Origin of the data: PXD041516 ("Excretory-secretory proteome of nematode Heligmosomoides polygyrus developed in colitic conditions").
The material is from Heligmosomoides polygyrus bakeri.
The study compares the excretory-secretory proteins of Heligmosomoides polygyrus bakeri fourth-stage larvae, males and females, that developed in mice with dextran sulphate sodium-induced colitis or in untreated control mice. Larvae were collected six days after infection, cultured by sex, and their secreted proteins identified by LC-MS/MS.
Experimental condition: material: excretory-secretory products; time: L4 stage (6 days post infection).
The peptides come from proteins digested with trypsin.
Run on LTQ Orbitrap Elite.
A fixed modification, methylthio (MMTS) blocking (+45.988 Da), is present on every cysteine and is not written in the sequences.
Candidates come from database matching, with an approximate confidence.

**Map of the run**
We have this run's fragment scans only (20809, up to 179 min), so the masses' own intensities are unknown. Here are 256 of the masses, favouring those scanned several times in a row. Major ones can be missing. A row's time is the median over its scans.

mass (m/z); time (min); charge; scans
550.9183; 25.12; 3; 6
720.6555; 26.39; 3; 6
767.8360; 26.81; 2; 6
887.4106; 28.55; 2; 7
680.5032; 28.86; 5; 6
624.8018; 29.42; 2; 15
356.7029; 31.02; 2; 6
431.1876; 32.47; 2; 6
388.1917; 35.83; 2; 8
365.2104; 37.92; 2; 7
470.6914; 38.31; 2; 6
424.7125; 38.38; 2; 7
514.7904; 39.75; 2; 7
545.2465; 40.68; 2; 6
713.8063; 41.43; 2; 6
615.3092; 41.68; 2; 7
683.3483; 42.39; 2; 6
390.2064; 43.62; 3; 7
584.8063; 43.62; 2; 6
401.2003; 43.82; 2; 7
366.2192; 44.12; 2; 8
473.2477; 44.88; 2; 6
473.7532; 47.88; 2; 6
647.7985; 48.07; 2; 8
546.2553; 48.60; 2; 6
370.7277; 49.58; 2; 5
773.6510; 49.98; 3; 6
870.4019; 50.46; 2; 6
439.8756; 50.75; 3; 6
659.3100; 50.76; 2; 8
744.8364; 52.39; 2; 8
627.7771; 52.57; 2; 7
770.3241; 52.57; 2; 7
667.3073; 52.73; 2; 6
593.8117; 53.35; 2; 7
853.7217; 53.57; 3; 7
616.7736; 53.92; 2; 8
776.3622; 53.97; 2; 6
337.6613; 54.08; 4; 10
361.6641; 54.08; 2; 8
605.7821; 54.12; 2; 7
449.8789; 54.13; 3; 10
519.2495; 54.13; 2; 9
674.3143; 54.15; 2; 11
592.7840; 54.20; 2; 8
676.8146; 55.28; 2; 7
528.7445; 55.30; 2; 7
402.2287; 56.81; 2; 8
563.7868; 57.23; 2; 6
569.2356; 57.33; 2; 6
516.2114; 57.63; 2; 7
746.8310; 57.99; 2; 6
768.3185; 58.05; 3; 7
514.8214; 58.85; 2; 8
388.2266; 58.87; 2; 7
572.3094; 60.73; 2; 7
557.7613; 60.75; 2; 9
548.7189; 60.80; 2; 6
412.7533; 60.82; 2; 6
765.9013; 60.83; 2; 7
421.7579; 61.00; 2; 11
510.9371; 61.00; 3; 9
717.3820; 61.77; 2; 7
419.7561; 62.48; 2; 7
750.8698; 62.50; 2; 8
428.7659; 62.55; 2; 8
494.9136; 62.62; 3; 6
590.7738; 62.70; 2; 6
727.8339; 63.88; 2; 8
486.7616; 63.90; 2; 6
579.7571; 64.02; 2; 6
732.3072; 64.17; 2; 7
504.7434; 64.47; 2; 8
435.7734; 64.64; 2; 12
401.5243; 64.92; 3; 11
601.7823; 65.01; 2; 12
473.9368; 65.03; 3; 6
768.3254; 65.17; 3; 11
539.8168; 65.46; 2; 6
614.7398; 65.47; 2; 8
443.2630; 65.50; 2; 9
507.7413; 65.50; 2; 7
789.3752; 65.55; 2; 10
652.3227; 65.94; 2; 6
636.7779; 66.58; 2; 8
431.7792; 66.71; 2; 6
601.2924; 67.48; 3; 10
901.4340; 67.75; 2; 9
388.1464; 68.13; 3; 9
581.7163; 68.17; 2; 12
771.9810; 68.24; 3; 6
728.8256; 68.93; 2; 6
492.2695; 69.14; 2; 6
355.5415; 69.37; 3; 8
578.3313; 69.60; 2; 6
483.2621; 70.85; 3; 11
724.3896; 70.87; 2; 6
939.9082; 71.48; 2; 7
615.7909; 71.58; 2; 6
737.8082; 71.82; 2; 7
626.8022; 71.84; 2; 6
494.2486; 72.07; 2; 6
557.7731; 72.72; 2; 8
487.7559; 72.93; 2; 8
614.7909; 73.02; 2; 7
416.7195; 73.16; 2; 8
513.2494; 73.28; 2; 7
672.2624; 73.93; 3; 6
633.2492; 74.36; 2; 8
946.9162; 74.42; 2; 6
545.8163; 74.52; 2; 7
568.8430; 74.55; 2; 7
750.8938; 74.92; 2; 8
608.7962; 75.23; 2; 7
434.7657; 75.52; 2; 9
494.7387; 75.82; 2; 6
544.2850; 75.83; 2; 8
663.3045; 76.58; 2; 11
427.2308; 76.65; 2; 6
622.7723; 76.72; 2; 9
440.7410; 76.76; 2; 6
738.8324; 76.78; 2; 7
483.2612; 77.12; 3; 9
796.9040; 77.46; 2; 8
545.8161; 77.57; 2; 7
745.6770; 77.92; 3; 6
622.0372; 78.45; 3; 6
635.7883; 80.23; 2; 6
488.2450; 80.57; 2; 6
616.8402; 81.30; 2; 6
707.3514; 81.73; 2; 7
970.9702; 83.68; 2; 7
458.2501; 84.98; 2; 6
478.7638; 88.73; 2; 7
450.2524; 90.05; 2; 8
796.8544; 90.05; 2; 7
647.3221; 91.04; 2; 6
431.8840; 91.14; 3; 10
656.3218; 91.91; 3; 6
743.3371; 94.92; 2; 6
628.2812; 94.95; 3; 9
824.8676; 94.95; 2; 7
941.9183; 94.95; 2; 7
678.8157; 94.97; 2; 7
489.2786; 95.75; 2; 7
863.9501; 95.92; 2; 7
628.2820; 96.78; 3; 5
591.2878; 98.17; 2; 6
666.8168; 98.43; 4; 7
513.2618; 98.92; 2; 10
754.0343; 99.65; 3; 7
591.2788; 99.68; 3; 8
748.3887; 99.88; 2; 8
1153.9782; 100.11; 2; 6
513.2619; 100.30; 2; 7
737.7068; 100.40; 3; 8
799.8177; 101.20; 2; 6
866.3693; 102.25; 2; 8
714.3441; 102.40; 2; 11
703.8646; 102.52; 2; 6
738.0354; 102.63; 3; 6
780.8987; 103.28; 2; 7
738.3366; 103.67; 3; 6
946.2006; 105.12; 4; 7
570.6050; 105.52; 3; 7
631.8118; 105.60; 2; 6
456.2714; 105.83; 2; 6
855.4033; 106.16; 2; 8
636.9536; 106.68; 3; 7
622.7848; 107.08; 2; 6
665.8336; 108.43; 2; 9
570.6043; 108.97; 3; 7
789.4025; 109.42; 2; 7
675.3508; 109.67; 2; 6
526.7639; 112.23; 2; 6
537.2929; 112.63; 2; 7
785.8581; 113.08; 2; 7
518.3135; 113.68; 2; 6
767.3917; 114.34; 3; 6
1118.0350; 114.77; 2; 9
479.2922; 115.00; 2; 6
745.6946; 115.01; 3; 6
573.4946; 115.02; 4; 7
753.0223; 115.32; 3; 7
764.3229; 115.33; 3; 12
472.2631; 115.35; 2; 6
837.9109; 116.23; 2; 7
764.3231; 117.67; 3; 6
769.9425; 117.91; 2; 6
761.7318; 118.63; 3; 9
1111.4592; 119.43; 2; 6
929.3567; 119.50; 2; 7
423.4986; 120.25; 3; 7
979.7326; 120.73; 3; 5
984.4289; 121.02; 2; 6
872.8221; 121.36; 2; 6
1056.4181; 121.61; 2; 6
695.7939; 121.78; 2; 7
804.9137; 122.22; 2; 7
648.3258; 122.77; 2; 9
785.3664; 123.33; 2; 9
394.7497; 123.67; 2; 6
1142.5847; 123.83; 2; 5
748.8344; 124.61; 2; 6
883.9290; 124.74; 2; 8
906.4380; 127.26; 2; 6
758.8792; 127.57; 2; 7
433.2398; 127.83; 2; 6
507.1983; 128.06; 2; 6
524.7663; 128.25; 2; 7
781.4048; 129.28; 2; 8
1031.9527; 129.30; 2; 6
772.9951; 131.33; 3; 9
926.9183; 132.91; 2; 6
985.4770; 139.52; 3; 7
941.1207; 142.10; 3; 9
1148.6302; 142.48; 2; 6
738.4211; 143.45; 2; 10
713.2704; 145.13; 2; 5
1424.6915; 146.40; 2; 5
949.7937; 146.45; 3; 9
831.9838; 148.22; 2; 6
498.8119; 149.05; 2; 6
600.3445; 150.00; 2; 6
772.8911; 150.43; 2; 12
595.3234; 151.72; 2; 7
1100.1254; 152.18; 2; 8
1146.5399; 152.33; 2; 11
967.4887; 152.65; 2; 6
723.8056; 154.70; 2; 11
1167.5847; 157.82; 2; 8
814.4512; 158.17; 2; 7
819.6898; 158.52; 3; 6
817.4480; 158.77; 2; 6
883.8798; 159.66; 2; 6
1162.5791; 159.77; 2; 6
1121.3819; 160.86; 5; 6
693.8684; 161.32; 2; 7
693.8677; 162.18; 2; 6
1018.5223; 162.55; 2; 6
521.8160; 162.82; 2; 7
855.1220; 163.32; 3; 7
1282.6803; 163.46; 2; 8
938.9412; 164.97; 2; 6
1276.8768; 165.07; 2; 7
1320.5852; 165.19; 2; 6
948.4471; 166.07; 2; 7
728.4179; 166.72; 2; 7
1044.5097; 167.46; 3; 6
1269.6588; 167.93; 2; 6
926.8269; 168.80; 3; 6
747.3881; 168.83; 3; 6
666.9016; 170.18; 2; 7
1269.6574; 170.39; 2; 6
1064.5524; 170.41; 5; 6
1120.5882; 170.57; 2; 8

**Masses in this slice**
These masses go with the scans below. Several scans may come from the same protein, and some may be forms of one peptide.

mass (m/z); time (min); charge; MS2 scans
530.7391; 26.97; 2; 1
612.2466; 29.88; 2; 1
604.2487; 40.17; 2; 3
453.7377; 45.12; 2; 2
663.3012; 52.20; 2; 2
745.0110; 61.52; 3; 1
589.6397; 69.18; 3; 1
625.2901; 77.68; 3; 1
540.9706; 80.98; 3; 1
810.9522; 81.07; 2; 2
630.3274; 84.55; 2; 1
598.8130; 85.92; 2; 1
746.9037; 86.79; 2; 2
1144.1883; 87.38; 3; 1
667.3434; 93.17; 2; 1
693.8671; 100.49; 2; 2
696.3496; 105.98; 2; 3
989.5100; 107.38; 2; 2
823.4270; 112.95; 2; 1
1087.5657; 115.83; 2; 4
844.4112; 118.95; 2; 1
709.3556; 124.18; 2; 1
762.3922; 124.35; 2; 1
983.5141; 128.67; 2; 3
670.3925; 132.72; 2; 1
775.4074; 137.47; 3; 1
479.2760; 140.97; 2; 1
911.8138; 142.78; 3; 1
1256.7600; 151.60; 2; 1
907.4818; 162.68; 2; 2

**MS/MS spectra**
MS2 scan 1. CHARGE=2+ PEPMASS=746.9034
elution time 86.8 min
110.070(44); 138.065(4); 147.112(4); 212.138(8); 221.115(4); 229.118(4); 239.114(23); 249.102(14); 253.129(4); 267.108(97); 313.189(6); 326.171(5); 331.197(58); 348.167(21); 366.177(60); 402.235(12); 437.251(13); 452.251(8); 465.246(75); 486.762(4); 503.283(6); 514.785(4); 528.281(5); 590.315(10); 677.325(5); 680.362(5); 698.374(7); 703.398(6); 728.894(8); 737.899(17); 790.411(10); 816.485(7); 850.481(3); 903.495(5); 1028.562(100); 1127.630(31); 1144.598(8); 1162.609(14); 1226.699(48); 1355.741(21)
Matches:
- HEVVPDILSTAPSK: firm, 99%
Peak labels: 110.07 (H immonium) | 147.11 (y1) | 229.12 (EV internal) | 239.11 (a2) | 267.11 (b2) | 313.19 (y3-H2O) | 326.17 (PDI internal) | 331.20 (y3) | 348.17 (b3-H2O) | 366.18 (b3) | 402.24 (y4) | 437.25 (a4) | 452.25 (b8++) | 465.25 (b4) | 486.76 (b9-H2O++) | 503.28 (y5) | 514.79 (y10++) | 590.32 (y6) | 677.33 (b6) | 703.40 (y7) | 737.90 (prec-H2O++) | 790.41 (b7) | 816.49 (y8) | 903.50 (b8) | 1028.56 (y10) | 1127.63 (y11) | 1144.60 (b11-H2O) | 1162.61 (b11) | 1226.70 (y12) | 1355.74 (y13)

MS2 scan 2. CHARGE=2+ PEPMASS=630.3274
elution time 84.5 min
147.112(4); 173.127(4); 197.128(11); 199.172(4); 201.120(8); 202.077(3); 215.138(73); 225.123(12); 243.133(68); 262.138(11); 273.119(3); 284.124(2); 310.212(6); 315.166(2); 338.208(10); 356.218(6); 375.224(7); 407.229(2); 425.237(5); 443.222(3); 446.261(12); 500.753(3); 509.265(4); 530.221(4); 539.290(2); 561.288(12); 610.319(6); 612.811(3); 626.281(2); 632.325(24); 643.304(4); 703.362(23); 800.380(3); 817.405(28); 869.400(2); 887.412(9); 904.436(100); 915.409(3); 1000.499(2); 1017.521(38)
Matches:
- ELISNAADALDK: firm, 99%
Peak labels: 147.11 (y1) | 215.14 (a2) | 225.12 (b2-H2O) | 243.13 (b2) | 262.14 (y2) | 273.12 (SNA internal) | 315.17 (ISN internal) | 338.21 (b3-H2O) | 356.22 (b3) | 375.22 (y3) | 425.24 (b4-H2O) | 446.26 (y4) | 500.75 (y10-NH3++) | 509.27 (y10++) | 561.29 (y5) | 610.32 (b6-H2O) | 632.33 (y6) | 703.36 (y7) | 800.38 (y8-NH3) | 817.41 (y8) | 887.41 (y9-NH3) | 904.44 (y9) | 1000.50 (y10-NH3) | 1017.52 (y10)

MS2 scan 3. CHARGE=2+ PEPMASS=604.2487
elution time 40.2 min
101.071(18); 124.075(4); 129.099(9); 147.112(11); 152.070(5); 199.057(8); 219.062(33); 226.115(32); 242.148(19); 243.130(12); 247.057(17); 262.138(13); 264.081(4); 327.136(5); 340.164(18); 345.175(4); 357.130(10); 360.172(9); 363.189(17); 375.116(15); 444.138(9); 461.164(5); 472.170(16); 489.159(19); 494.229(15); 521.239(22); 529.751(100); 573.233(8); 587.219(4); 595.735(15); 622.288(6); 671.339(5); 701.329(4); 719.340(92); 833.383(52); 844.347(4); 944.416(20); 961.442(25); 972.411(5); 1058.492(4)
Matches:
- CPQNPQMTDK: firm, 99%
Peak labels: 101.07 (Q immonium) | 147.11 (y1) | 219.06 (a2) | 247.06 (b2) | 262.14 (y2) | 340.16 (PQN internal) | 345.18 (y3-H2O) | 360.17 (y6++) | 363.19 (y3) | 375.12 (b3) | 461.16 (a4) | 489.16 (b4) | 494.23 (y4) | 521.24 (y9-NH3++) | 529.75 (y9++) | 573.23 (PQMTD internal) | 595.74 (prec-NH3++) | 622.29 (y5) | 701.33 (y6-H2O) | 719.34 (y6) | 833.38 (y7) | 944.42 (y8-NH3) | 961.44 (y8) | 1058.49 (y9)

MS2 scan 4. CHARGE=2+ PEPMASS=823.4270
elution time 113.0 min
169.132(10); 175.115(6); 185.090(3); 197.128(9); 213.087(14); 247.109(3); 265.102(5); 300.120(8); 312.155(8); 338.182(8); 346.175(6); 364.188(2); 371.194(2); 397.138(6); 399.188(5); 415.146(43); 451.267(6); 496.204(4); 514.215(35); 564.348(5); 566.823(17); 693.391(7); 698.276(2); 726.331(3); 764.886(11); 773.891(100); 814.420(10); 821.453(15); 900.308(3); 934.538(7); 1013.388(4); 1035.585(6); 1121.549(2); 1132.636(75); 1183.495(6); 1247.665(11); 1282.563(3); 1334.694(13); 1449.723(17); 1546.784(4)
Matches:
- VPDSDPTLQELIYR: firm, 99%
Peak labels: 169.13 (a2) | 185.09 (PD-CO internal) | 197.13 (b2) | 213.09 (PD internal) | 300.12 (PDS internal) | 312.16 (b3) | 338.18 (y2) | 371.19 (a4) | 399.19 (b4) | 415.15 (PDSD internal) | 451.27 (y3) | 496.20 (b5-H2O) | 514.22 (b5) | 564.35 (y4) | 566.82 (y9++) | 693.39 (y5) | 764.89 (y13-H2O++) | 773.89 (y13++) | 814.42 (prec-H2O++) | 821.45 (y6) | 934.54 (y7) | 1035.59 (y8) | 1132.64 (y9) | 1247.67 (y10) | 1334.69 (y11) | 1449.72 (y12) | 1546.78 (y13)

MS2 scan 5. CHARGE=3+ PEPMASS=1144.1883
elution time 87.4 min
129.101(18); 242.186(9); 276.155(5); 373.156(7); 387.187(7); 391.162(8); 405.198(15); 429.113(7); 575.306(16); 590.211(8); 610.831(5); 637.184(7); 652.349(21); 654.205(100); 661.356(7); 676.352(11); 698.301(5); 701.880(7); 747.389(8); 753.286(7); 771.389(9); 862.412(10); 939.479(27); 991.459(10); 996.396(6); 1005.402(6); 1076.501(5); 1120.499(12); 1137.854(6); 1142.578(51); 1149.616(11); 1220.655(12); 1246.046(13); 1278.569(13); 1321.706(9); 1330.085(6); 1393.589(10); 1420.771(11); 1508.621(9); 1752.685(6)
Matches:
- IKPSEDTPAPLATVQEDEDDGTEEDATGIEEK as its M+1 isotope: firm, 99%
Peak labels: 129.10 (y1-H2O) | 242.19 (b2) | 276.16 (y2) | 387.19 (y3-H2O) | 405.20 (y3) | 575.31 (y5) | 610.83 (b12++) | 652.35 (b13-H2O++) | 661.36 (b13++) | 676.35 (y6) | 701.88 (b14-H2O++) | 747.39 (y7) | 771.39 (b7) | 862.41 (y8) | 939.48 (b9) | 991.46 (y9) | 996.40 (y18-H2O++) | 1005.40 (y18++) | 1076.50 (b20++) | 1120.50 (y10) | 1137.85 (prec-H2O+++) | 1149.62 (b11) | 1220.66 (b12) | 1246.05 (y23++) | 1278.57 (y12) | 1321.71 (b13) | 1330.09 (y25++) | 1393.59 (y13) | 1420.77 (b14) | 1508.62 (y14) | 1752.69 (y16)

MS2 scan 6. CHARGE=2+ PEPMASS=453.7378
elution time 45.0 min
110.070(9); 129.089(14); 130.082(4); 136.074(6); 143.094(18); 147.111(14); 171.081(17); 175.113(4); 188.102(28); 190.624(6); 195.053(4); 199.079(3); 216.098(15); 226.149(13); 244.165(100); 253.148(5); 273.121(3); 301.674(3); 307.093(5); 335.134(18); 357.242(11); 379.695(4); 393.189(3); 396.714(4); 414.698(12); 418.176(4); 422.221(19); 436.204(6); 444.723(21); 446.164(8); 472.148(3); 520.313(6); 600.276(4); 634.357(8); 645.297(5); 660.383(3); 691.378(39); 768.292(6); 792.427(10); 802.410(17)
Matches:
- NTGNYLPK: firm, 99%
Peak labels: 136.07 (Y immonium) | 147.11 (y1) | 188.10 (a2) | 216.10 (b2) | 244.17 (y2) | 273.12 (b3) | 335.13 (GNY internal) | 396.71 (y7++) | 520.31 (y4) | 634.36 (y5) | 645.30 (b6-H2O) | 691.38 (y6) | 792.43 (y7)

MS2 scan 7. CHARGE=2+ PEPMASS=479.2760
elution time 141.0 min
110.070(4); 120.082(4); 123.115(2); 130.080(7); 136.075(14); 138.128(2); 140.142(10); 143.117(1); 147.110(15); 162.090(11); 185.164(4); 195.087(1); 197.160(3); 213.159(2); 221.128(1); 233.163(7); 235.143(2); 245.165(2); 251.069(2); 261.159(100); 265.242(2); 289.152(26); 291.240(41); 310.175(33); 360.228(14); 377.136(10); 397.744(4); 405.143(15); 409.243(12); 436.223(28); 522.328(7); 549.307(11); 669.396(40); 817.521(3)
Matches:
- [+26.0157]-YVFLVYK: good, 85%
- something unlisted: speculative, 15%
Peak labels: 120.08 (F immonium) | 136.08 (Y immonium) | 147.11 (y1) | 162.09 (a1) | 185.16 (LV-CO internal) | 213.16 (LV internal) | 261.16 (a2) | 289.15 (b2) | 310.18 (y2) | 360.23 (VFL internal) | 409.24 (y3) | 436.22 (b3) | 522.33 (y4) | 549.31 (b4) | 669.40 (y5)

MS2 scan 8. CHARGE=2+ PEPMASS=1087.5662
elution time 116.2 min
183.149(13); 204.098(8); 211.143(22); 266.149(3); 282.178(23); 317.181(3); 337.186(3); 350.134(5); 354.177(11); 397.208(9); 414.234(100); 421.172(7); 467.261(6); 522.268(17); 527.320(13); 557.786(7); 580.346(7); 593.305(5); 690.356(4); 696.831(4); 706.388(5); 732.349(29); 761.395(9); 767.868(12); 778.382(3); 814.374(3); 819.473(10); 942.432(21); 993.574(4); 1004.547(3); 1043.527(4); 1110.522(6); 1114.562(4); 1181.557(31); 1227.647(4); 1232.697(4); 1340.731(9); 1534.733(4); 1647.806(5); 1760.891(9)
Matches:
- YEGAPPAAGGAPAAPNAALLPLAN: good, 90%
Peak labels: 183.15 (LP-CO internal) | 204.10 (y2) | 211.14 (LP internal) | 266.15 (APP internal) | 317.18 (y3) | 337.19 (APPA internal) | 350.13 (b3) | 354.18 (AAPN internal) | 397.21 (y4-NH3) | 414.23 (y4) | 421.17 (b4) | 467.26 (PNAAL internal) | 522.27 (PAAPNA internal) | 527.32 (y5) | 580.35 (PNAALL internal) | 814.37 (b9) | 942.43 (b11) | 993.57 (y10) | 1110.52 (b13) | 1181.56 (b14) | 1232.70 (y13) | 1534.73 (b18) | 1647.81 (b19) | 1760.89 (b20)

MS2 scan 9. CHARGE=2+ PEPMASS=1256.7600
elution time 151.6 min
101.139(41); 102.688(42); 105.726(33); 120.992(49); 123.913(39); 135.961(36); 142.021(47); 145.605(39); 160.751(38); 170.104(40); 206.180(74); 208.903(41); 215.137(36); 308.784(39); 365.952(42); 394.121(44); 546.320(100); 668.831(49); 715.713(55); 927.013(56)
Matches: not identified

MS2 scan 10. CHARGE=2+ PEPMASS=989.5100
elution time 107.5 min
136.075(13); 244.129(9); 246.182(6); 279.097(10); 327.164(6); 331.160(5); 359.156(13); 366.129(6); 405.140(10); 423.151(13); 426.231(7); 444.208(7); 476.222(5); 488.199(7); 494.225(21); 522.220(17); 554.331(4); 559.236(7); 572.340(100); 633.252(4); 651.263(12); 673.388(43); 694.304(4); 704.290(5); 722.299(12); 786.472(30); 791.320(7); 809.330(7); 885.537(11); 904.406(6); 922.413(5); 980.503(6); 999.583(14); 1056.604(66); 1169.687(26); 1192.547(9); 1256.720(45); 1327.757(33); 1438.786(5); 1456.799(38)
Matches:
- YDSGVEASLGNVLTPTQVK: firm, 99%
Peak labels: 136.08 (Y immonium) | 244.13 (SGV internal) | 246.18 (y2) | 279.10 (b2) | 327.16 (PTQ internal) | 359.16 (DSGV internal) | 366.13 (b3) | 405.14 (b4-H2O) | 423.15 (b4) | 494.23 (a5) | 522.22 (b5) | 554.33 (y5-H2O) | 572.34 (y5) | 633.25 (b6-H2O) | 651.26 (b6) | 673.39 (y6) | 694.30 (a7) | 704.29 (b7-H2O) | 722.30 (b7) | 786.47 (y7) | 791.32 (b8-H2O) | 809.33 (b8) | 885.54 (y8) | 904.41 (b9-H2O) | 922.41 (b9) | 980.50 (prec-H2O++) | 999.58 (y9) | 1056.60 (y10) | 1169.69 (y11) | 1192.55 (b12) | 1256.72 (y12) | 1327.76 (y13) | 1438.79 (y14-H2O) | 1456.80 (y14)

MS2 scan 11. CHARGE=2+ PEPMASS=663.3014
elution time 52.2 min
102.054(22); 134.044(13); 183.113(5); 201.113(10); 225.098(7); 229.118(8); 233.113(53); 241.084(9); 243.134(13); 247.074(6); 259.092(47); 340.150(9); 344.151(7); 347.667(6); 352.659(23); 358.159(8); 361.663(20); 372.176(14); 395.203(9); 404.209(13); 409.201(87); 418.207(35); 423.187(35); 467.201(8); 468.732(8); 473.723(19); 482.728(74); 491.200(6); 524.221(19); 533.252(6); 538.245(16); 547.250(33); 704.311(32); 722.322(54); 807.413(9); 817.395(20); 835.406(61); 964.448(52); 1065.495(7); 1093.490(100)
Matches:
- SHGGAGGPTIEEVD: firm, 99%
Peak labels: 102.05 (E immonium) | 134.04 (y1) | 225.10 (b2) | 229.12 (EV internal) | 233.11 (y2) | 241.08 (EE-H2O internal) | 243.13 (IE internal) | 259.09 (EE internal) | 340.15 (EEV-H2O internal) | 352.66 (b9-H2O++) | 358.16 (EEV internal) | 361.66 (b9++) | 372.18 (IEE internal) | 409.20 (b10-H2O++) | 418.21 (b10++) | 467.20 (b6) | 473.72 (b11-H2O++) | 482.73 (b11++) | 491.20 (y4) | 524.22 (b7) | 538.25 (b12-H2O++) | 547.25 (b12++) | 704.31 (b9-H2O) | 722.32 (b9) | 807.41 (a10) | 817.40 (b10-H2O) | 835.41 (b10) | 964.45 (b11) | 1065.50 (a12) | 1093.49 (b12)

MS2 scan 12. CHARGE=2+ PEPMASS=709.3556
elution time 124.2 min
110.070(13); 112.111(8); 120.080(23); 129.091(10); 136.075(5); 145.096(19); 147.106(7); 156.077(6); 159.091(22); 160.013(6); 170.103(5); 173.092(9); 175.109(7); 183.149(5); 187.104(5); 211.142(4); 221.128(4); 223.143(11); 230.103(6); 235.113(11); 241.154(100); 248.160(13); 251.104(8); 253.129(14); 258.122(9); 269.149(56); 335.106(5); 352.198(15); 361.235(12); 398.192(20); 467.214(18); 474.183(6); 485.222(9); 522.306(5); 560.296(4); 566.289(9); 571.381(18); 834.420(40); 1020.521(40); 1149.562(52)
Matches:
- [+26.0157]-ELESVCNPIITK: good, 90%
Peak labels: 241.15 (a2) | 248.16 (y2) | 269.15 (b2) | 398.19 (b3) | 467.21 (b4-H2O) | 474.18 (CNPI internal) | 485.22 (b4) | 571.38 (y5) | 834.42 (y7) | 1020.52 (y9) | 1149.56 (y10)

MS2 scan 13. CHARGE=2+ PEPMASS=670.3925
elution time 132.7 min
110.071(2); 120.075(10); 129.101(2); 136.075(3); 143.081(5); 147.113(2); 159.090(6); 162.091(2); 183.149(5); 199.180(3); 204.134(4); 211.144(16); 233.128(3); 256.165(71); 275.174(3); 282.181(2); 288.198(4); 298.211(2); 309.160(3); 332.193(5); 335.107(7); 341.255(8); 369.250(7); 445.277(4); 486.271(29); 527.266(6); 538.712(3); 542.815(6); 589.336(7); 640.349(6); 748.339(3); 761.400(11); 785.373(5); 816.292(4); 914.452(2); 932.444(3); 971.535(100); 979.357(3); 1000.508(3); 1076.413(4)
Matches:
- AALLPLANMIQGK: firm, 99%
Peak labels: 129.10 (y1-H2O) | 143.08 (b2) | 147.11 (y1) | 183.15 (LP-CO internal) | 204.13 (y2) | 211.14 (LP internal) | 256.17 (b3) | 282.18 (PLA internal) | 298.21 (ALL internal) | 332.19 (y3) | 341.26 (a4) | 369.25 (b4) | 445.28 (y4) | 486.27 (y9++) | 527.27 (PLANM internal) | 542.82 (y10++) | 640.35 (PLANMI internal) | 761.40 (y7) | 971.54 (y9)

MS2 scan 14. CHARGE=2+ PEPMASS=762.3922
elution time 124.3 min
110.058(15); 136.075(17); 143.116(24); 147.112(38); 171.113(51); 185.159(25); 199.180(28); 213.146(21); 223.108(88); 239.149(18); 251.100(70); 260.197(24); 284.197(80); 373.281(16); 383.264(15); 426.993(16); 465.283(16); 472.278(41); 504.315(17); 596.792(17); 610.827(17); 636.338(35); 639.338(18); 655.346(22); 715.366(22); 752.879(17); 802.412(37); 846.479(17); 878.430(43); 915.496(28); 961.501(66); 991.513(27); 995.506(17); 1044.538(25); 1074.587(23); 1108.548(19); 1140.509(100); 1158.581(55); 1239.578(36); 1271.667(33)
Matches:
- SYLNELFHLEEK as its M+2 isotope: good, 90%
Peak labels: 136.08 (Y immonium) | 147.11 (y1) | 223.11 (a2) | 251.10 (b2) | 636.34 (y10++) | 655.35 (y5) | 752.88 (prec-NH3++) | 802.41 (y6) | 915.50 (y7) | 1044.54 (y8) | 1158.58 (y9) | 1271.67 (y10)

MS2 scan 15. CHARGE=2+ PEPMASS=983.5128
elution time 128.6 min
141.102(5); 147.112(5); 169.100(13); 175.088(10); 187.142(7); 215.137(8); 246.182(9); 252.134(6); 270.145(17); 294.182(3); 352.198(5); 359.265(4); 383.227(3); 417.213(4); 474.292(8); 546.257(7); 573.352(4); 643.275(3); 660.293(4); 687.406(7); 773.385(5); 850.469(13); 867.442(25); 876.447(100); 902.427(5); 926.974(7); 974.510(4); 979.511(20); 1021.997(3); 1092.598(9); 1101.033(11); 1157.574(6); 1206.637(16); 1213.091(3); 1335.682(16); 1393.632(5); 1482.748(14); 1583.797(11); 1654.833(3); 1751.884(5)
Matches:
- LTPATFENLEYNVDIVK: firm, 99%
Peak labels: 147.11 (y1) | 187.14 (a2) | 215.14 (b2) | 246.18 (y2) | 252.13 (TPA-H2O internal) | 270.15 (TPA internal) | 294.18 (b3-H2O) | 359.27 (y3) | 383.23 (b4) | 417.21 (PATF internal) | 474.29 (y4) | 546.26 (PATFE internal) | 687.41 (y6) | 850.47 (y7) | 867.44 (y15-H2O++) | 876.45 (y15++) | 926.97 (y16++) | 974.51 (prec-H2O++) | 979.51 (y8) | 1092.60 (y9) | 1206.64 (y10) | 1335.68 (y11) | 1482.75 (y12) | 1583.80 (y13) | 1654.83 (y14) | 1751.88 (y15)

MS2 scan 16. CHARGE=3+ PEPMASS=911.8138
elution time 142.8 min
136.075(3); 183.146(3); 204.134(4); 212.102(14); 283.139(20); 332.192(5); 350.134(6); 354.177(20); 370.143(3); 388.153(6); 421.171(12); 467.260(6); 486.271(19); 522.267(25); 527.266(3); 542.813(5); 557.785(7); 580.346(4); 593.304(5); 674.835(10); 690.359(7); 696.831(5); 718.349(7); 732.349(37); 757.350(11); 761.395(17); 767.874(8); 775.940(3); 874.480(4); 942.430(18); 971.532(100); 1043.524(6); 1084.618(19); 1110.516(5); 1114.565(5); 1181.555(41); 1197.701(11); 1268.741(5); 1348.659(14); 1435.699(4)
Matches:
- YEGAPPAAGGAPAAPNAALLPLANMIQGK as its M+2 isotope: firm, 99%
Peak labels: 136.08 (Y immonium) | 204.13 (y2) | 212.10 (PN internal) | 283.14 (APN internal) | 332.19 (y3) | 350.13 (b3) | 354.18 (AAPN internal) | 421.17 (b4) | 467.26 (PNAAL internal) | 486.27 (y9++) | 522.27 (PAAPNA internal) | 527.27 (PLANM internal) | 542.81 (y10++) | 580.35 (PNAALL internal) | 690.36 (y6) | 757.35 (b8) | 761.40 (y7) | 775.94 (y15++) | 874.48 (y8) | 942.43 (b11) | 971.53 (y9) | 1084.62 (y10) | 1110.52 (b13) | 1181.56 (b14) | 1197.70 (y11) | 1268.74 (y12)

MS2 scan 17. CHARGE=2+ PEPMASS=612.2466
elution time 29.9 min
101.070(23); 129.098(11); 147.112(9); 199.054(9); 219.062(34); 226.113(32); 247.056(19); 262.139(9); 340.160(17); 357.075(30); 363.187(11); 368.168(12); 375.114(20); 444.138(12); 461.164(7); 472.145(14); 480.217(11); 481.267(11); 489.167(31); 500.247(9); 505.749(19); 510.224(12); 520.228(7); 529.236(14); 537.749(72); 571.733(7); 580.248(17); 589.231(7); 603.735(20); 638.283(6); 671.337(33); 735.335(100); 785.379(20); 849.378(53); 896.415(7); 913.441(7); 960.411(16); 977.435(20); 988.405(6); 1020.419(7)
Against scan 3, this peptide measures about 16.00 Da heavier. The peaks in common include scan 3's b2, b3, y1, y2 and y3. Shifted by that mass, divided by the ion's charge: scan 3's y4 to 510.22, y5 to 638.28, y6 to 735.34, y6++ to 368.17, y7 to 849.38.
Matches:
- CPQNPQM[+15.9949]TDK: firm, 99%
Peak labels: 101.07 (Q immonium) | 147.11 (y1) | 219.06 (a2) | 247.06 (b2) | 262.14 (y2) | 340.16 (PQN internal) | 363.19 (y3) | 368.17 (y6++) | 375.11 (b3) | 480.22 (y8-H2O++) | 505.75 (y9-CH4SO++) | 510.22 (y4) | 529.24 (y9-NH3++) | 537.75 (y9++) | 580.25 (prec-CH4SO++) | 589.23 (PQM[+15.9949]TD internal) | 603.74 (prec-NH3++) | 638.28 (y5) | 671.34 (y6-CH4SO) | 735.34 (y6) | 785.38 (y7-CH4SO) | 849.38 (y7) | 913.44 (y8-CH4SO) | 960.41 (y8-NH3) | 977.44 (y8)

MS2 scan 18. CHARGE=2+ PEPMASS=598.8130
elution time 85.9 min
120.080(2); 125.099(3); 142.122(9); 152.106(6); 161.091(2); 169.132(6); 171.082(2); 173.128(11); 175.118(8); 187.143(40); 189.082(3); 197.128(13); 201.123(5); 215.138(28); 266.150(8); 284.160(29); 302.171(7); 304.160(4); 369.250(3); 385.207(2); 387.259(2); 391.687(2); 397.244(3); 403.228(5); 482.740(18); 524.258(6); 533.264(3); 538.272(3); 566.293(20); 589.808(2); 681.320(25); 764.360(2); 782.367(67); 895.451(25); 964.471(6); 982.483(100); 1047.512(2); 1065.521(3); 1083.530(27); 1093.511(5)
Matches:
- LTSLTDYVER: firm, 99%
Peak labels: 173.13 (SL-CO internal) | 175.12 (y1) | 187.14 (a2) | 197.13 (b2-H2O) | 201.12 (SL internal) | 215.14 (b2) | 284.16 (b3-H2O) | 302.17 (b3) | 304.16 (y2) | 391.69 (y6++) | 397.24 (b4-H2O) | 403.23 (y3) | 482.74 (y8-H2O++) | 533.26 (y9-H2O++) | 566.29 (y4) | 589.81 (prec-H2O++) | 681.32 (y5) | 764.36 (y6-H2O) | 782.37 (y6) | 895.45 (y7) | 964.47 (y8-H2O) | 982.48 (y8) | 1065.52 (y9-H2O) | 1083.53 (y9)

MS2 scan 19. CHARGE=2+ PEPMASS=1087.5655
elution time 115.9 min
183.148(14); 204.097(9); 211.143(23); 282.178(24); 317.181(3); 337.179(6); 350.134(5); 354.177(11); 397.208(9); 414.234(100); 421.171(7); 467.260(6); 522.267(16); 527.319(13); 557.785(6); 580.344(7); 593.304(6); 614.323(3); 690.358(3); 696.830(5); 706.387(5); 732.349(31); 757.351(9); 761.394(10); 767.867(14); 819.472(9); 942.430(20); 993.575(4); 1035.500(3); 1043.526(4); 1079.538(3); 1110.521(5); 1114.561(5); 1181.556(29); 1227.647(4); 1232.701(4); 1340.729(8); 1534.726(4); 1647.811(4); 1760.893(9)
Same precursor as scan 8 and at about the same time. Shared peaks include scan 8's b19, b20, y2, y3, y4, y5, y10 and y13.
Matches:
- YEGAPPAAGGAPAAPNAALLPLAN: good, 90%
Peak labels: 183.15 (LP-CO internal) | 204.10 (y2) | 211.14 (LP internal) | 317.18 (y3) | 350.13 (b3) | 354.18 (AAPN internal) | 397.21 (y4-NH3) | 414.23 (y4) | 421.17 (b4) | 467.26 (PNAAL internal) | 522.27 (PAAPNA internal) | 527.32 (y5) | 580.34 (PNAALL internal) | 757.35 (b8) | 942.43 (b11) | 993.58 (y10) | 1110.52 (b13) | 1181.56 (b14) | 1232.70 (y13) | 1534.73 (b18) | 1647.81 (b19) | 1760.89 (b20)

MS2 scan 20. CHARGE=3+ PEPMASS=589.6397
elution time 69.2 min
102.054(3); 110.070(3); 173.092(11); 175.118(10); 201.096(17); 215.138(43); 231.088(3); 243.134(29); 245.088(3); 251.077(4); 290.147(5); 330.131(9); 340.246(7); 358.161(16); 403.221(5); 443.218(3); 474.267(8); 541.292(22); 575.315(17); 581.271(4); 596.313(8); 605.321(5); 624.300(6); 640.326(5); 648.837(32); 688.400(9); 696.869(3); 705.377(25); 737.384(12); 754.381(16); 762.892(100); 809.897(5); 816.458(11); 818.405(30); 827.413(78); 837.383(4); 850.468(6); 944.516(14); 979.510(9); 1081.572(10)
Matches:
- IEDLSQHQQLTAIDR: firm, 99%
Peak labels: 102.05 (E immonium) | 110.07 (H immonium) | 173.09 (TA internal) | 175.12 (y1) | 215.14 (a2) | 243.13 (b2) | 290.15 (y2) | 358.16 (b3) | 474.27 (y4) | 541.29 (y9++) | 575.32 (y5) | 596.31 (y10-H2O++) | 605.32 (y10++) | 640.33 (y11-NH3++) | 648.84 (y11++) | 688.40 (y6) | 696.87 (y12-NH3++) | 705.38 (y12++) | 754.38 (y13-NH3++) | 762.89 (y13++) | 816.46 (y7) | 818.41 (y14-H2O++) | 827.41 (y14++) | 944.52 (y8) | 1081.57 (y9)

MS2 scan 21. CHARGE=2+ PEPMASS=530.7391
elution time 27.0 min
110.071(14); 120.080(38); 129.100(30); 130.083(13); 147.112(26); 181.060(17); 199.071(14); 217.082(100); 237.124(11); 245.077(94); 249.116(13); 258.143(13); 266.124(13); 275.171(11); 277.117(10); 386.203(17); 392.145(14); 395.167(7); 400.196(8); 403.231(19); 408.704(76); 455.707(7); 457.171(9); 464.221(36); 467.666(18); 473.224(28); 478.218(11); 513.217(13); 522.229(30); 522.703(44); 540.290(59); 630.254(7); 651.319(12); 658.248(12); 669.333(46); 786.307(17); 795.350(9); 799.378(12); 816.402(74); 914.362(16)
Matches:
- DEFEHQQK: firm, 99%
Peak labels: 110.07 (H immonium) | 120.08 (F immonium) | 147.11 (y1) | 217.08 (a2) | 245.08 (b2) | 258.14 (y2-NH3) | 266.12 (HQ internal) | 275.17 (y2) | 277.12 (EF internal) | 386.20 (y3-NH3) | 392.15 (b3) | 395.17 (EHQ internal) | 403.23 (y3) | 408.70 (y6++) | 464.22 (y7-H2O++) | 473.22 (y7++) | 522.23 (prec-NH3++) | 540.29 (y4) | 630.25 (a5) | 651.32 (y5-H2O) | 658.25 (b5) | 669.33 (y5) | 786.31 (b6) | 799.38 (y6-NH3) | 816.40 (y6) | 914.36 (b7)

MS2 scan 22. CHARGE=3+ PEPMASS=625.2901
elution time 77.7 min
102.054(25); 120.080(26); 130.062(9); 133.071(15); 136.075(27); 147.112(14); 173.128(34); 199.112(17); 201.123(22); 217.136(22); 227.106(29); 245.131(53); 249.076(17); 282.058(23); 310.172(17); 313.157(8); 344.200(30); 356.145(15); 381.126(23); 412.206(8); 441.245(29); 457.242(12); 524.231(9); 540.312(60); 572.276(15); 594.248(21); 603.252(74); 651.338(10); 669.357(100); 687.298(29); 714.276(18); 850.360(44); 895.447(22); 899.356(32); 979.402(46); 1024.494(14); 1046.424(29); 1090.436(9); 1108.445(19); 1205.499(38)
Matches:
- KPSQVEPEEYDDFYK: firm, 99%
Peak labels: 102.05 (E immonium) | 120.08 (F immonium) | 136.08 (Y immonium) | 147.11 (y1) | 310.17 (y2) | 356.15 (EPE internal) | 441.25 (b4) | 457.24 (y3) | 540.31 (b5) | 572.28 (y4) | 594.25 (y9-H2O++) | 603.25 (y9++) | 651.34 (b6-H2O) | 669.36 (b6) | 687.30 (y5) | 850.36 (y6) | 895.45 (b8) | 979.40 (y7) | 1024.49 (b9) | 1090.44 (y8-H2O) | 1108.45 (y8) | 1205.50 (y9)

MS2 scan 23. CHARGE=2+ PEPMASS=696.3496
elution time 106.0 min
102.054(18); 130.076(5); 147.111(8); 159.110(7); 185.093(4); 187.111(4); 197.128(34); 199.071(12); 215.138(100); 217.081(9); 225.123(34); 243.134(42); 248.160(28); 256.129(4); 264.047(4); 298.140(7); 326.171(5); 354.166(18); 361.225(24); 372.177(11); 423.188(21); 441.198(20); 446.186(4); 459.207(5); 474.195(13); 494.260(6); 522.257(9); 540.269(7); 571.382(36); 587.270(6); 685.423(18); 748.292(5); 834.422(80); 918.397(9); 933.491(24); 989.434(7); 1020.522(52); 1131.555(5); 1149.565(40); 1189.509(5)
Compared with scan 12, this peptide measures about 26.01 Da lighter. Shared peaks include that scan's y2, y5, y7, y9 and y10. Moved by the same mass: that scan's b2 to 243.13, b3 to 372.18, b4 to 459.21.
Matches:
- ELESVCNPIITK: firm, 99%
Peak labels: 102.05 (a1) | 147.11 (y1) | 199.07 (ES-H2O internal) | 215.14 (a2) | 217.08 (ES internal) | 225.12 (b2-H2O) | 243.13 (b2) | 248.16 (y2) | 264.05 (CN internal) | 354.17 (b3-H2O) | 372.18 (b3) | 441.20 (b4-H2O) | 459.21 (b4) | 540.27 (b5-H2O) | 571.38 (y5) | 685.42 (y6) | 834.42 (y7) | 933.49 (y8) | 1020.52 (y9) | 1131.56 (y10-H2O) | 1149.57 (y10)

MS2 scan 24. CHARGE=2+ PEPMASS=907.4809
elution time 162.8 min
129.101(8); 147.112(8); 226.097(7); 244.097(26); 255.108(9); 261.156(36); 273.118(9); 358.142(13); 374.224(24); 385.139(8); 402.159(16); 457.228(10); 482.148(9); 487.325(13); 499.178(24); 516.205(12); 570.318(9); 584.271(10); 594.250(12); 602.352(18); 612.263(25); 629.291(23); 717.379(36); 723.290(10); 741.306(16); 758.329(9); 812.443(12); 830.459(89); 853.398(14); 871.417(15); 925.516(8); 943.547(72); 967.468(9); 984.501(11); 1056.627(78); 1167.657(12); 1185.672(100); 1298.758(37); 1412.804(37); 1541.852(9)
Matches:
- GTNENLELILDDLINK: firm, 99%
Peak labels: 129.10 (y1-H2O) | 147.11 (y1) | 255.11 (b3-H2O) | 261.16 (y2) | 273.12 (b3) | 385.14 (b4-NH3) | 402.16 (b4) | 457.23 (ILDD internal) | 487.33 (y4) | 499.18 (b5-NH3) | 516.21 (b5) | 602.35 (y5) | 612.26 (b6-NH3) | 629.29 (b6) | 717.38 (y6) | 741.31 (b7-NH3) | 758.33 (b7) | 830.46 (y7) | 853.40 (b8-H2O) | 871.42 (b8) | 943.55 (y8) | 967.47 (b9-NH3) | 984.50 (b9) | 1056.63 (y9) | 1167.66 (y10-H2O) | 1185.67 (y10) | 1298.76 (y11) | 1412.80 (y12) | 1541.85 (y13)

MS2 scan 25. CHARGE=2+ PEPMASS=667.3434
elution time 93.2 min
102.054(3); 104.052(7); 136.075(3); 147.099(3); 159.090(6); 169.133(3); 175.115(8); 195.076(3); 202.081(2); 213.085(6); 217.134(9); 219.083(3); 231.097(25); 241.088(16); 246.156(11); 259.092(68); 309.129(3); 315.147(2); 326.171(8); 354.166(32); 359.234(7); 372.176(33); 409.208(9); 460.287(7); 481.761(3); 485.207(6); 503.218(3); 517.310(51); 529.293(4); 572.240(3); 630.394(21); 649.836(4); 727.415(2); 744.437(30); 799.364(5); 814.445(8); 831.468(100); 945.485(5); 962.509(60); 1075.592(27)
Matches:
- EELMSNLGTIAR: firm, 99%
Peak labels: 102.05 (a1) | 104.05 (M immonium) | 202.08 (SN internal) | 231.10 (a2) | 246.16 (y2) | 259.09 (b2) | 354.17 (b3-H2O) | 372.18 (b3) | 460.29 (y4) | 481.76 (y9++) | 485.21 (b4-H2O) | 503.22 (b4) | 517.31 (y5) | 529.29 (y10-H2O++) | 572.24 (b5-H2O) | 630.39 (y6) | 727.42 (y7-NH3) | 744.44 (y7) | 799.36 (b7-H2O) | 814.45 (y8-NH3) | 831.47 (y8) | 945.49 (y9-NH3) | 962.51 (y9) | 1075.59 (y10)

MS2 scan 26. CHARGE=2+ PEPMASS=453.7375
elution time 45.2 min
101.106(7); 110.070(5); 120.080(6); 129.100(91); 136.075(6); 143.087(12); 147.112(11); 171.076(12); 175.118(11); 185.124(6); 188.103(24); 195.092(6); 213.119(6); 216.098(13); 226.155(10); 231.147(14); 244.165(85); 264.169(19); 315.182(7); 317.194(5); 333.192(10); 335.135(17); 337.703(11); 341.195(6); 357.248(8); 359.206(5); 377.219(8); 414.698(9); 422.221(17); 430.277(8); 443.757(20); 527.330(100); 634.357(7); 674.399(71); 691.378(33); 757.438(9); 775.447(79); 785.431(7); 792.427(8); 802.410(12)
The same precursor as scan 6 and at about the same time. Recurring here: scan 6's b2, y1, y2, y5, y6 and y7.
Matches:
- NTGNYLPK: firm, 99%
Peak labels: 101.11 (K immonium) | 136.08 (Y immonium) | 147.11 (y1) | 188.10 (a2) | 216.10 (b2) | 226.16 (y2-H2O) | 244.17 (y2) | 335.14 (GNY internal) | 357.25 (y3) | 634.36 (y5) | 691.38 (y6) | 792.43 (y7)
Likely interfering peptide: KTFPIAAR [z=2] - 175.12 (y1) | 317.19 (y3) | 377.22 (b3) | 430.28 (y4) | 527.33 (y5) | 674.40 (y6) | 775.45 (y7)

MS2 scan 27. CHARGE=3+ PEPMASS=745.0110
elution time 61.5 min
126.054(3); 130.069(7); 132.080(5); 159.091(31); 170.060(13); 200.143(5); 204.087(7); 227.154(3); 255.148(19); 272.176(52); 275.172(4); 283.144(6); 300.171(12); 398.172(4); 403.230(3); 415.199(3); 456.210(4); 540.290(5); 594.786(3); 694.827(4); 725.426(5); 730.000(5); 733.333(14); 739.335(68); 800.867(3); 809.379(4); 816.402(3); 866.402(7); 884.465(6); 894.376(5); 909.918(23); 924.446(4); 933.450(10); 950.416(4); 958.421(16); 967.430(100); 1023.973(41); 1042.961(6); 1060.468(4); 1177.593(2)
Relative to scan 21, the neutral mass is about 1172.55 Da heavier. The peaks in common include scan 21's y2, y3, y4 and y6.
Matches:
- WLDSNQTAEKDEFEHQQK: firm, 99%
Peak labels: 159.09 (W immonium) | 272.18 (a2) | 275.17 (y2) | 300.17 (b2) | 403.23 (y3) | 415.20 (b3) | 540.29 (y4) | 594.79 (y9++) | 694.83 (y11++) | 739.34 (prec-NH3+++) | 800.87 (y13-NH3++) | 809.38 (y13++) | 816.40 (y6) | 866.40 (y14++) | 909.92 (y15++) | 958.42 (y16-H2O++) | 967.43 (y16++) | 1023.97 (y17++) | 1060.47 (y8)

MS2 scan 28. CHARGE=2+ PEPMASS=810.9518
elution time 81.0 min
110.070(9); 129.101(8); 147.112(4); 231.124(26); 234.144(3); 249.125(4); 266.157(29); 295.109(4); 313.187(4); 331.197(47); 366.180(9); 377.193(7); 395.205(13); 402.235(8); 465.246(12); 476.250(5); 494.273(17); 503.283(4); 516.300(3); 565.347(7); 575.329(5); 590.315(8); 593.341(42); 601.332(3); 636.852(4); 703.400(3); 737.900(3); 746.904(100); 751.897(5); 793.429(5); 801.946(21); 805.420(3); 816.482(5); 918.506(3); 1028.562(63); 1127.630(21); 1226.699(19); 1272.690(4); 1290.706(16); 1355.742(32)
Compared with scan 1, the neutral mass is about 128.10 Da heavier. Recurring here: that scan's y5, y6, y7, y8, y10, y11, y12 and y13. Shifted by that mass: scan 1's b2 to 395.21 (b3 here), b3 to 494.27 (b4 here), b4 to 593.34 (b5 here), b6 to 805.42 (b7 here), b7 to 918.51 (b8 here).
Matches:
- KHEVVPDILSTAPSK: firm, 99%
Peak labels: 110.07 (H immonium) | 129.10 (y1-H2O) | 147.11 (y1) | 234.14 (y2) | 313.19 (y3-H2O) | 331.20 (y3) | 366.18 (HEV internal) | 377.19 (b3-H2O) | 395.21 (b3) | 402.24 (y4) | 465.25 (HEVV internal) | 494.27 (b4) | 503.28 (y5) | 516.30 (b9++) | 565.35 (a5) | 575.33 (b5-H2O) | 590.32 (y6) | 593.34 (b5) | 601.33 (b11-H2O++) | 636.85 (b12-H2O++) | 703.40 (y7) | 737.90 (b14++) | 746.90 (y14++) | 801.95 (prec-H2O++) | 805.42 (b7) | 816.48 (y8) | 918.51 (b8) | 1028.56 (y10) | 1127.63 (y11) | 1226.70 (y12) | 1272.69 (b12-H2O) | 1290.71 (b12) | 1355.74 (y13)

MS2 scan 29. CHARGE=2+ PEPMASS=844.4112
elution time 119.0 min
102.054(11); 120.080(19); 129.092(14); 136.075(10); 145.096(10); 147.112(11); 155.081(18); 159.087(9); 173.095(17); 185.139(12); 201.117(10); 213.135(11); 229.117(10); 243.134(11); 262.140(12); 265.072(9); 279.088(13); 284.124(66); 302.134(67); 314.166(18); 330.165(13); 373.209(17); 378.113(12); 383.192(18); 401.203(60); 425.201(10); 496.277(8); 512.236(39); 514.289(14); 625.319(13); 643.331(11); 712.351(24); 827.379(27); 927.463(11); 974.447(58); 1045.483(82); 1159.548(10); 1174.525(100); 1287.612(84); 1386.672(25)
Matches:
- ATEVLEAFDSISYDK: good, 90%
Peak labels: 102.05 (E immonium) | 120.08 (F immonium) | 136.08 (Y immonium) | 145.10 (a2) | 147.11 (y1) | 155.08 (b2-H2O) | 229.12 (EV internal) | 243.13 (LE internal) | 262.14 (y2) | 284.12 (b3-H2O) | 302.13 (b3) | 330.17 (TEV internal) | 373.21 (a4) | 383.19 (b4-H2O) | 401.20 (b4) | 425.20 (y3) | 496.28 (b5-H2O) | 512.24 (y4) | 514.29 (b5) | 625.32 (y5) | 643.33 (b6) | 712.35 (y6) | 827.38 (y7) | 974.45 (y8) | 1045.48 (y9) | 1174.53 (y10) | 1287.61 (y11) | 1386.67 (y12)

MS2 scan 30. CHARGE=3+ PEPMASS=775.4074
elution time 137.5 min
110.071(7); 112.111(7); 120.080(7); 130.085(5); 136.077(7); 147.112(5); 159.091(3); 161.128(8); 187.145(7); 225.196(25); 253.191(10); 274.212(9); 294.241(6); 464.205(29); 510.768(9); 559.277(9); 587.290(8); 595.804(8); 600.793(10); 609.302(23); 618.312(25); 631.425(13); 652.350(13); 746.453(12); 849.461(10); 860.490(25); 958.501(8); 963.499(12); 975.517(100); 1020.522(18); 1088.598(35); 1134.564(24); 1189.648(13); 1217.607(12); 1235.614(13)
Matches: unknown

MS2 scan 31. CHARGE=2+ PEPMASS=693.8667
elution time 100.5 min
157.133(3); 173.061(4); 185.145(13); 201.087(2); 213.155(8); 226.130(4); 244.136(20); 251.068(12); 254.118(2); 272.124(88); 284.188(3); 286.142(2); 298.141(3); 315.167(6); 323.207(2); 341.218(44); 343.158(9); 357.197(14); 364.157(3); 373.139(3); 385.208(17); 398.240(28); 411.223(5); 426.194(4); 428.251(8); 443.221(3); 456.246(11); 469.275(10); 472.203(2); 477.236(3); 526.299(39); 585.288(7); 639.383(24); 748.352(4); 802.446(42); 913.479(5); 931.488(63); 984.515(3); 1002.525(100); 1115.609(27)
Matches:
- GDVLAEYIGAGPPK: firm, 99%
Peak labels: 201.09 (AE internal) | 272.12 (b3) | 323.21 (y3-H2O) | 341.22 (y3) | 385.21 (b4) | 398.24 (y4) | 428.25 (a5) | 456.25 (b5) | 469.28 (y5) | 477.24 (LAEY internal) | 526.30 (y6) | 585.29 (b6) | 639.38 (y7) | 748.35 (b7) | 802.45 (y8) | 913.48 (y9-H2O) | 931.49 (y9) | 984.52 (y10-H2O) | 1002.53 (y10) | 1115.61 (y11)

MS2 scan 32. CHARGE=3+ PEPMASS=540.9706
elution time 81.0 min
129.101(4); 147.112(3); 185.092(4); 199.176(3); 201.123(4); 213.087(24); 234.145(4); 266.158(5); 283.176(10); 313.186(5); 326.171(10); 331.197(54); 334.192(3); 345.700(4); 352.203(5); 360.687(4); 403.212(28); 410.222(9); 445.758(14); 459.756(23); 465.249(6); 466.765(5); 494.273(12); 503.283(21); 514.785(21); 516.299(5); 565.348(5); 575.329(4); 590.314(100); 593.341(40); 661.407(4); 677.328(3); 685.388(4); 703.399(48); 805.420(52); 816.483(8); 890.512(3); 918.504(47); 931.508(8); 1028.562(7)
The same neutral mass as scan 28, at another charge and at about the same time. Shared peaks include that scan's y1, y2, y3, y5, y6, y7, y8 and y10.
Matches:
- KHEVVPDILSTAPSK: firm, 99%
Peak labels: 129.10 (y1-H2O) | 147.11 (y1) | 185.09 (PS internal) | 201.12 (LS internal) | 213.09 (PD internal) | 234.15 (y2) | 266.16 (b2) | 313.19 (y3-H2O) | 326.17 (PDI internal) | 331.20 (y3) | 345.70 (b6++) | 352.20 (y7++) | 403.21 (b7++) | 459.76 (b8++) | 465.25 (HEVV internal) | 494.27 (b4) | 503.28 (y5) | 514.79 (y10++) | 516.30 (b9++) | 565.35 (a5) | 575.33 (b5-H2O) | 590.31 (y6) | 593.34 (b5) | 685.39 (y7-H2O) | 703.40 (y7) | 805.42 (b7) | 816.48 (y8) | 890.51 (a8) | 918.50 (b8) | 931.51 (y9) | 1028.56 (y10)

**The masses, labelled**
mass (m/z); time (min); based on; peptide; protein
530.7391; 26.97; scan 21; DEFEHQQK; Heat shock protein 70 (A0A183FPM9)
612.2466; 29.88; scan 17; CPQNPQM[+15.9949]TDK; Venom allergen/ancylostoma secreted protein-like 1 isoform 4 (G4XWW6)
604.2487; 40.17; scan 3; CPQNPQMTDK; Venom allergen/ancylostoma secreted protein-like 1 isoform 4 (G4XWW6)
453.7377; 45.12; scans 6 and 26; NTGNYLPK; Venom allergen/ancylostoma secreted protein-like 1 isoform 4 (G4XWW6)
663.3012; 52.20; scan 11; SHGGAGGPTIEEVD; Heat shock protein 70 (A0A183FPM9)
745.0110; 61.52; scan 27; WLDSNQTAEKDEFEHQQK; Heat shock protein 70 (A0A183FPM9)
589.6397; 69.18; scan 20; IEDLSQHQQLTAIDR; NAC-A/B domain-containing protein (A0A183FJ63)
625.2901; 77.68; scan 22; KPSQVEPEEYDDFYK; HATPase_c domain-containing protein (A0A183GNL5)
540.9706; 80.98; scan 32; KHEVVPDILSTAPSK; Phosphatidylethanolamine-binding protein (A0A183F387)
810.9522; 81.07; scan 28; KHEVVPDILSTAPSK; Phosphatidylethanolamine-binding protein (A0A183F387)
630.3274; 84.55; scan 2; ELISNAADALDK; HATPase_c domain-containing protein (A0A183GNL5)
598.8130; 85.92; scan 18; LTSLTDYVER; HATPase_c domain-containing protein (A0A183GNL5)
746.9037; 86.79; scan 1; HEVVPDILSTAPSK; Phosphatidylethanolamine-binding protein (A0A183F387)
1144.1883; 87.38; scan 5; IKPSEDTPAPLATVQEDEDDGTEEDATGIEEK as its M+1 isotope; NAC-A/B domain-containing protein (A0A183FJ63)
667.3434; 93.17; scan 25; EELMSNLGTIAR; HATPase_c domain-containing protein (A0A183GNL5)
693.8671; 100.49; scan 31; GDVLAEYIGAGPPK; Phosphatidylethanolamine-binding protein (A0A183F387)
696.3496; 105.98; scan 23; ELESVCNPIITK; Heat shock protein 70 (A0A183FPM9)
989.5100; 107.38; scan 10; YDSGVEASLGNVLTPTQVK; Phosphatidylethanolamine-binding protein (A0A183F387)
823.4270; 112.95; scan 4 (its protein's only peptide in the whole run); VPDSDPTLQELIYR; Cystatin domain-containing protein (A0A183GDW0) (rests on one peptide)
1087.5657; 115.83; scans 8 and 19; YEGAPPAAGGAPAAPNAALLPLAN; Venom allergen/ancylostoma secreted protein-like 1 isoform 4 (G4XWW6)
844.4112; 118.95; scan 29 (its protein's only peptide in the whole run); ATEVLEAFDSISYDK; Peptidase_M1 domain-containing protein (A0A8L8JU17) (rests on one peptide)
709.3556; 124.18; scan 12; [+26.0157]-ELESVCNPIITK; Heat shock protein 70 (A0A183FPM9)
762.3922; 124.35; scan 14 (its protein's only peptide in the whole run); SYLNELFHLEEK as its M+2 isotope; Lysosomal Pro-X carboxypeptidase (A0A3P7WN17) (rests on one peptide)
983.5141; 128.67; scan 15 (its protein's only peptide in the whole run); LTPATFENLEYNVDIVK; SCP domain-containing protein (A0A3P8A9P7) (rests on one peptide)
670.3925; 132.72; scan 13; AALLPLANMIQGK; Venom allergen/ancylostoma secreted protein-like 1 isoform 4 (G4XWW6)
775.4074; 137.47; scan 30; unassigned; -
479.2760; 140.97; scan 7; [+26.0157]-YVFLVYK; Phosphatidylethanolamine-binding protein (A0A183F387)
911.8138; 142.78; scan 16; YEGAPPAAGGAPAAPNAALLPLANMIQGK as its M+2 isotope; Venom allergen/ancylostoma secreted protein-like 1 isoform 4 (G4XWW6)
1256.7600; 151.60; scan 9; unassigned; -
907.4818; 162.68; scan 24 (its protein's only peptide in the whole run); GTNENLELILDDLINK; HTH_8 domain-containing protein (A0A183GCJ2) (rests on one peptide)

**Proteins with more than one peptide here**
- Scans 1, 7, 10, 28, 31 and 32: 5 peptides of Phosphatidylethanolamine-binding protein (A0A183F387). These scans cover residues 15-29, 35-53, 114-127 and 134-140 of its 201 residues.
- Scans 2, 18, 22 and 25: 4 peptides of HATPase_c domain-containing protein (A0A183GNL5). These scans cover residues 43-54, 97-108, 279-293 and 452-461 of its 721 residues.
- Scans 3, 6, 8, 13, 16, 17, 19 and 26: 5 peptides of Venom allergen/ancylostoma secreted protein-like 1 isoform 4 (G4XWW6). These scans cover residues 143-171, 270-279 and 303-310 of its 459 residues.
- Scans 5 and 20: 2 peptides of NAC-A/B domain-containing protein (HPBE_LOCUS7020, A0A183FJ63). These scans cover residues 111-157 of its 193 residues.
- Scans 11, 12, 21, 23 and 27: 4 peptides of Heat shock protein 70 (HPBE_LOCUS9589, A0A183FPM9). These scans cover residues 579-608 and 630-643 of its 643 residues.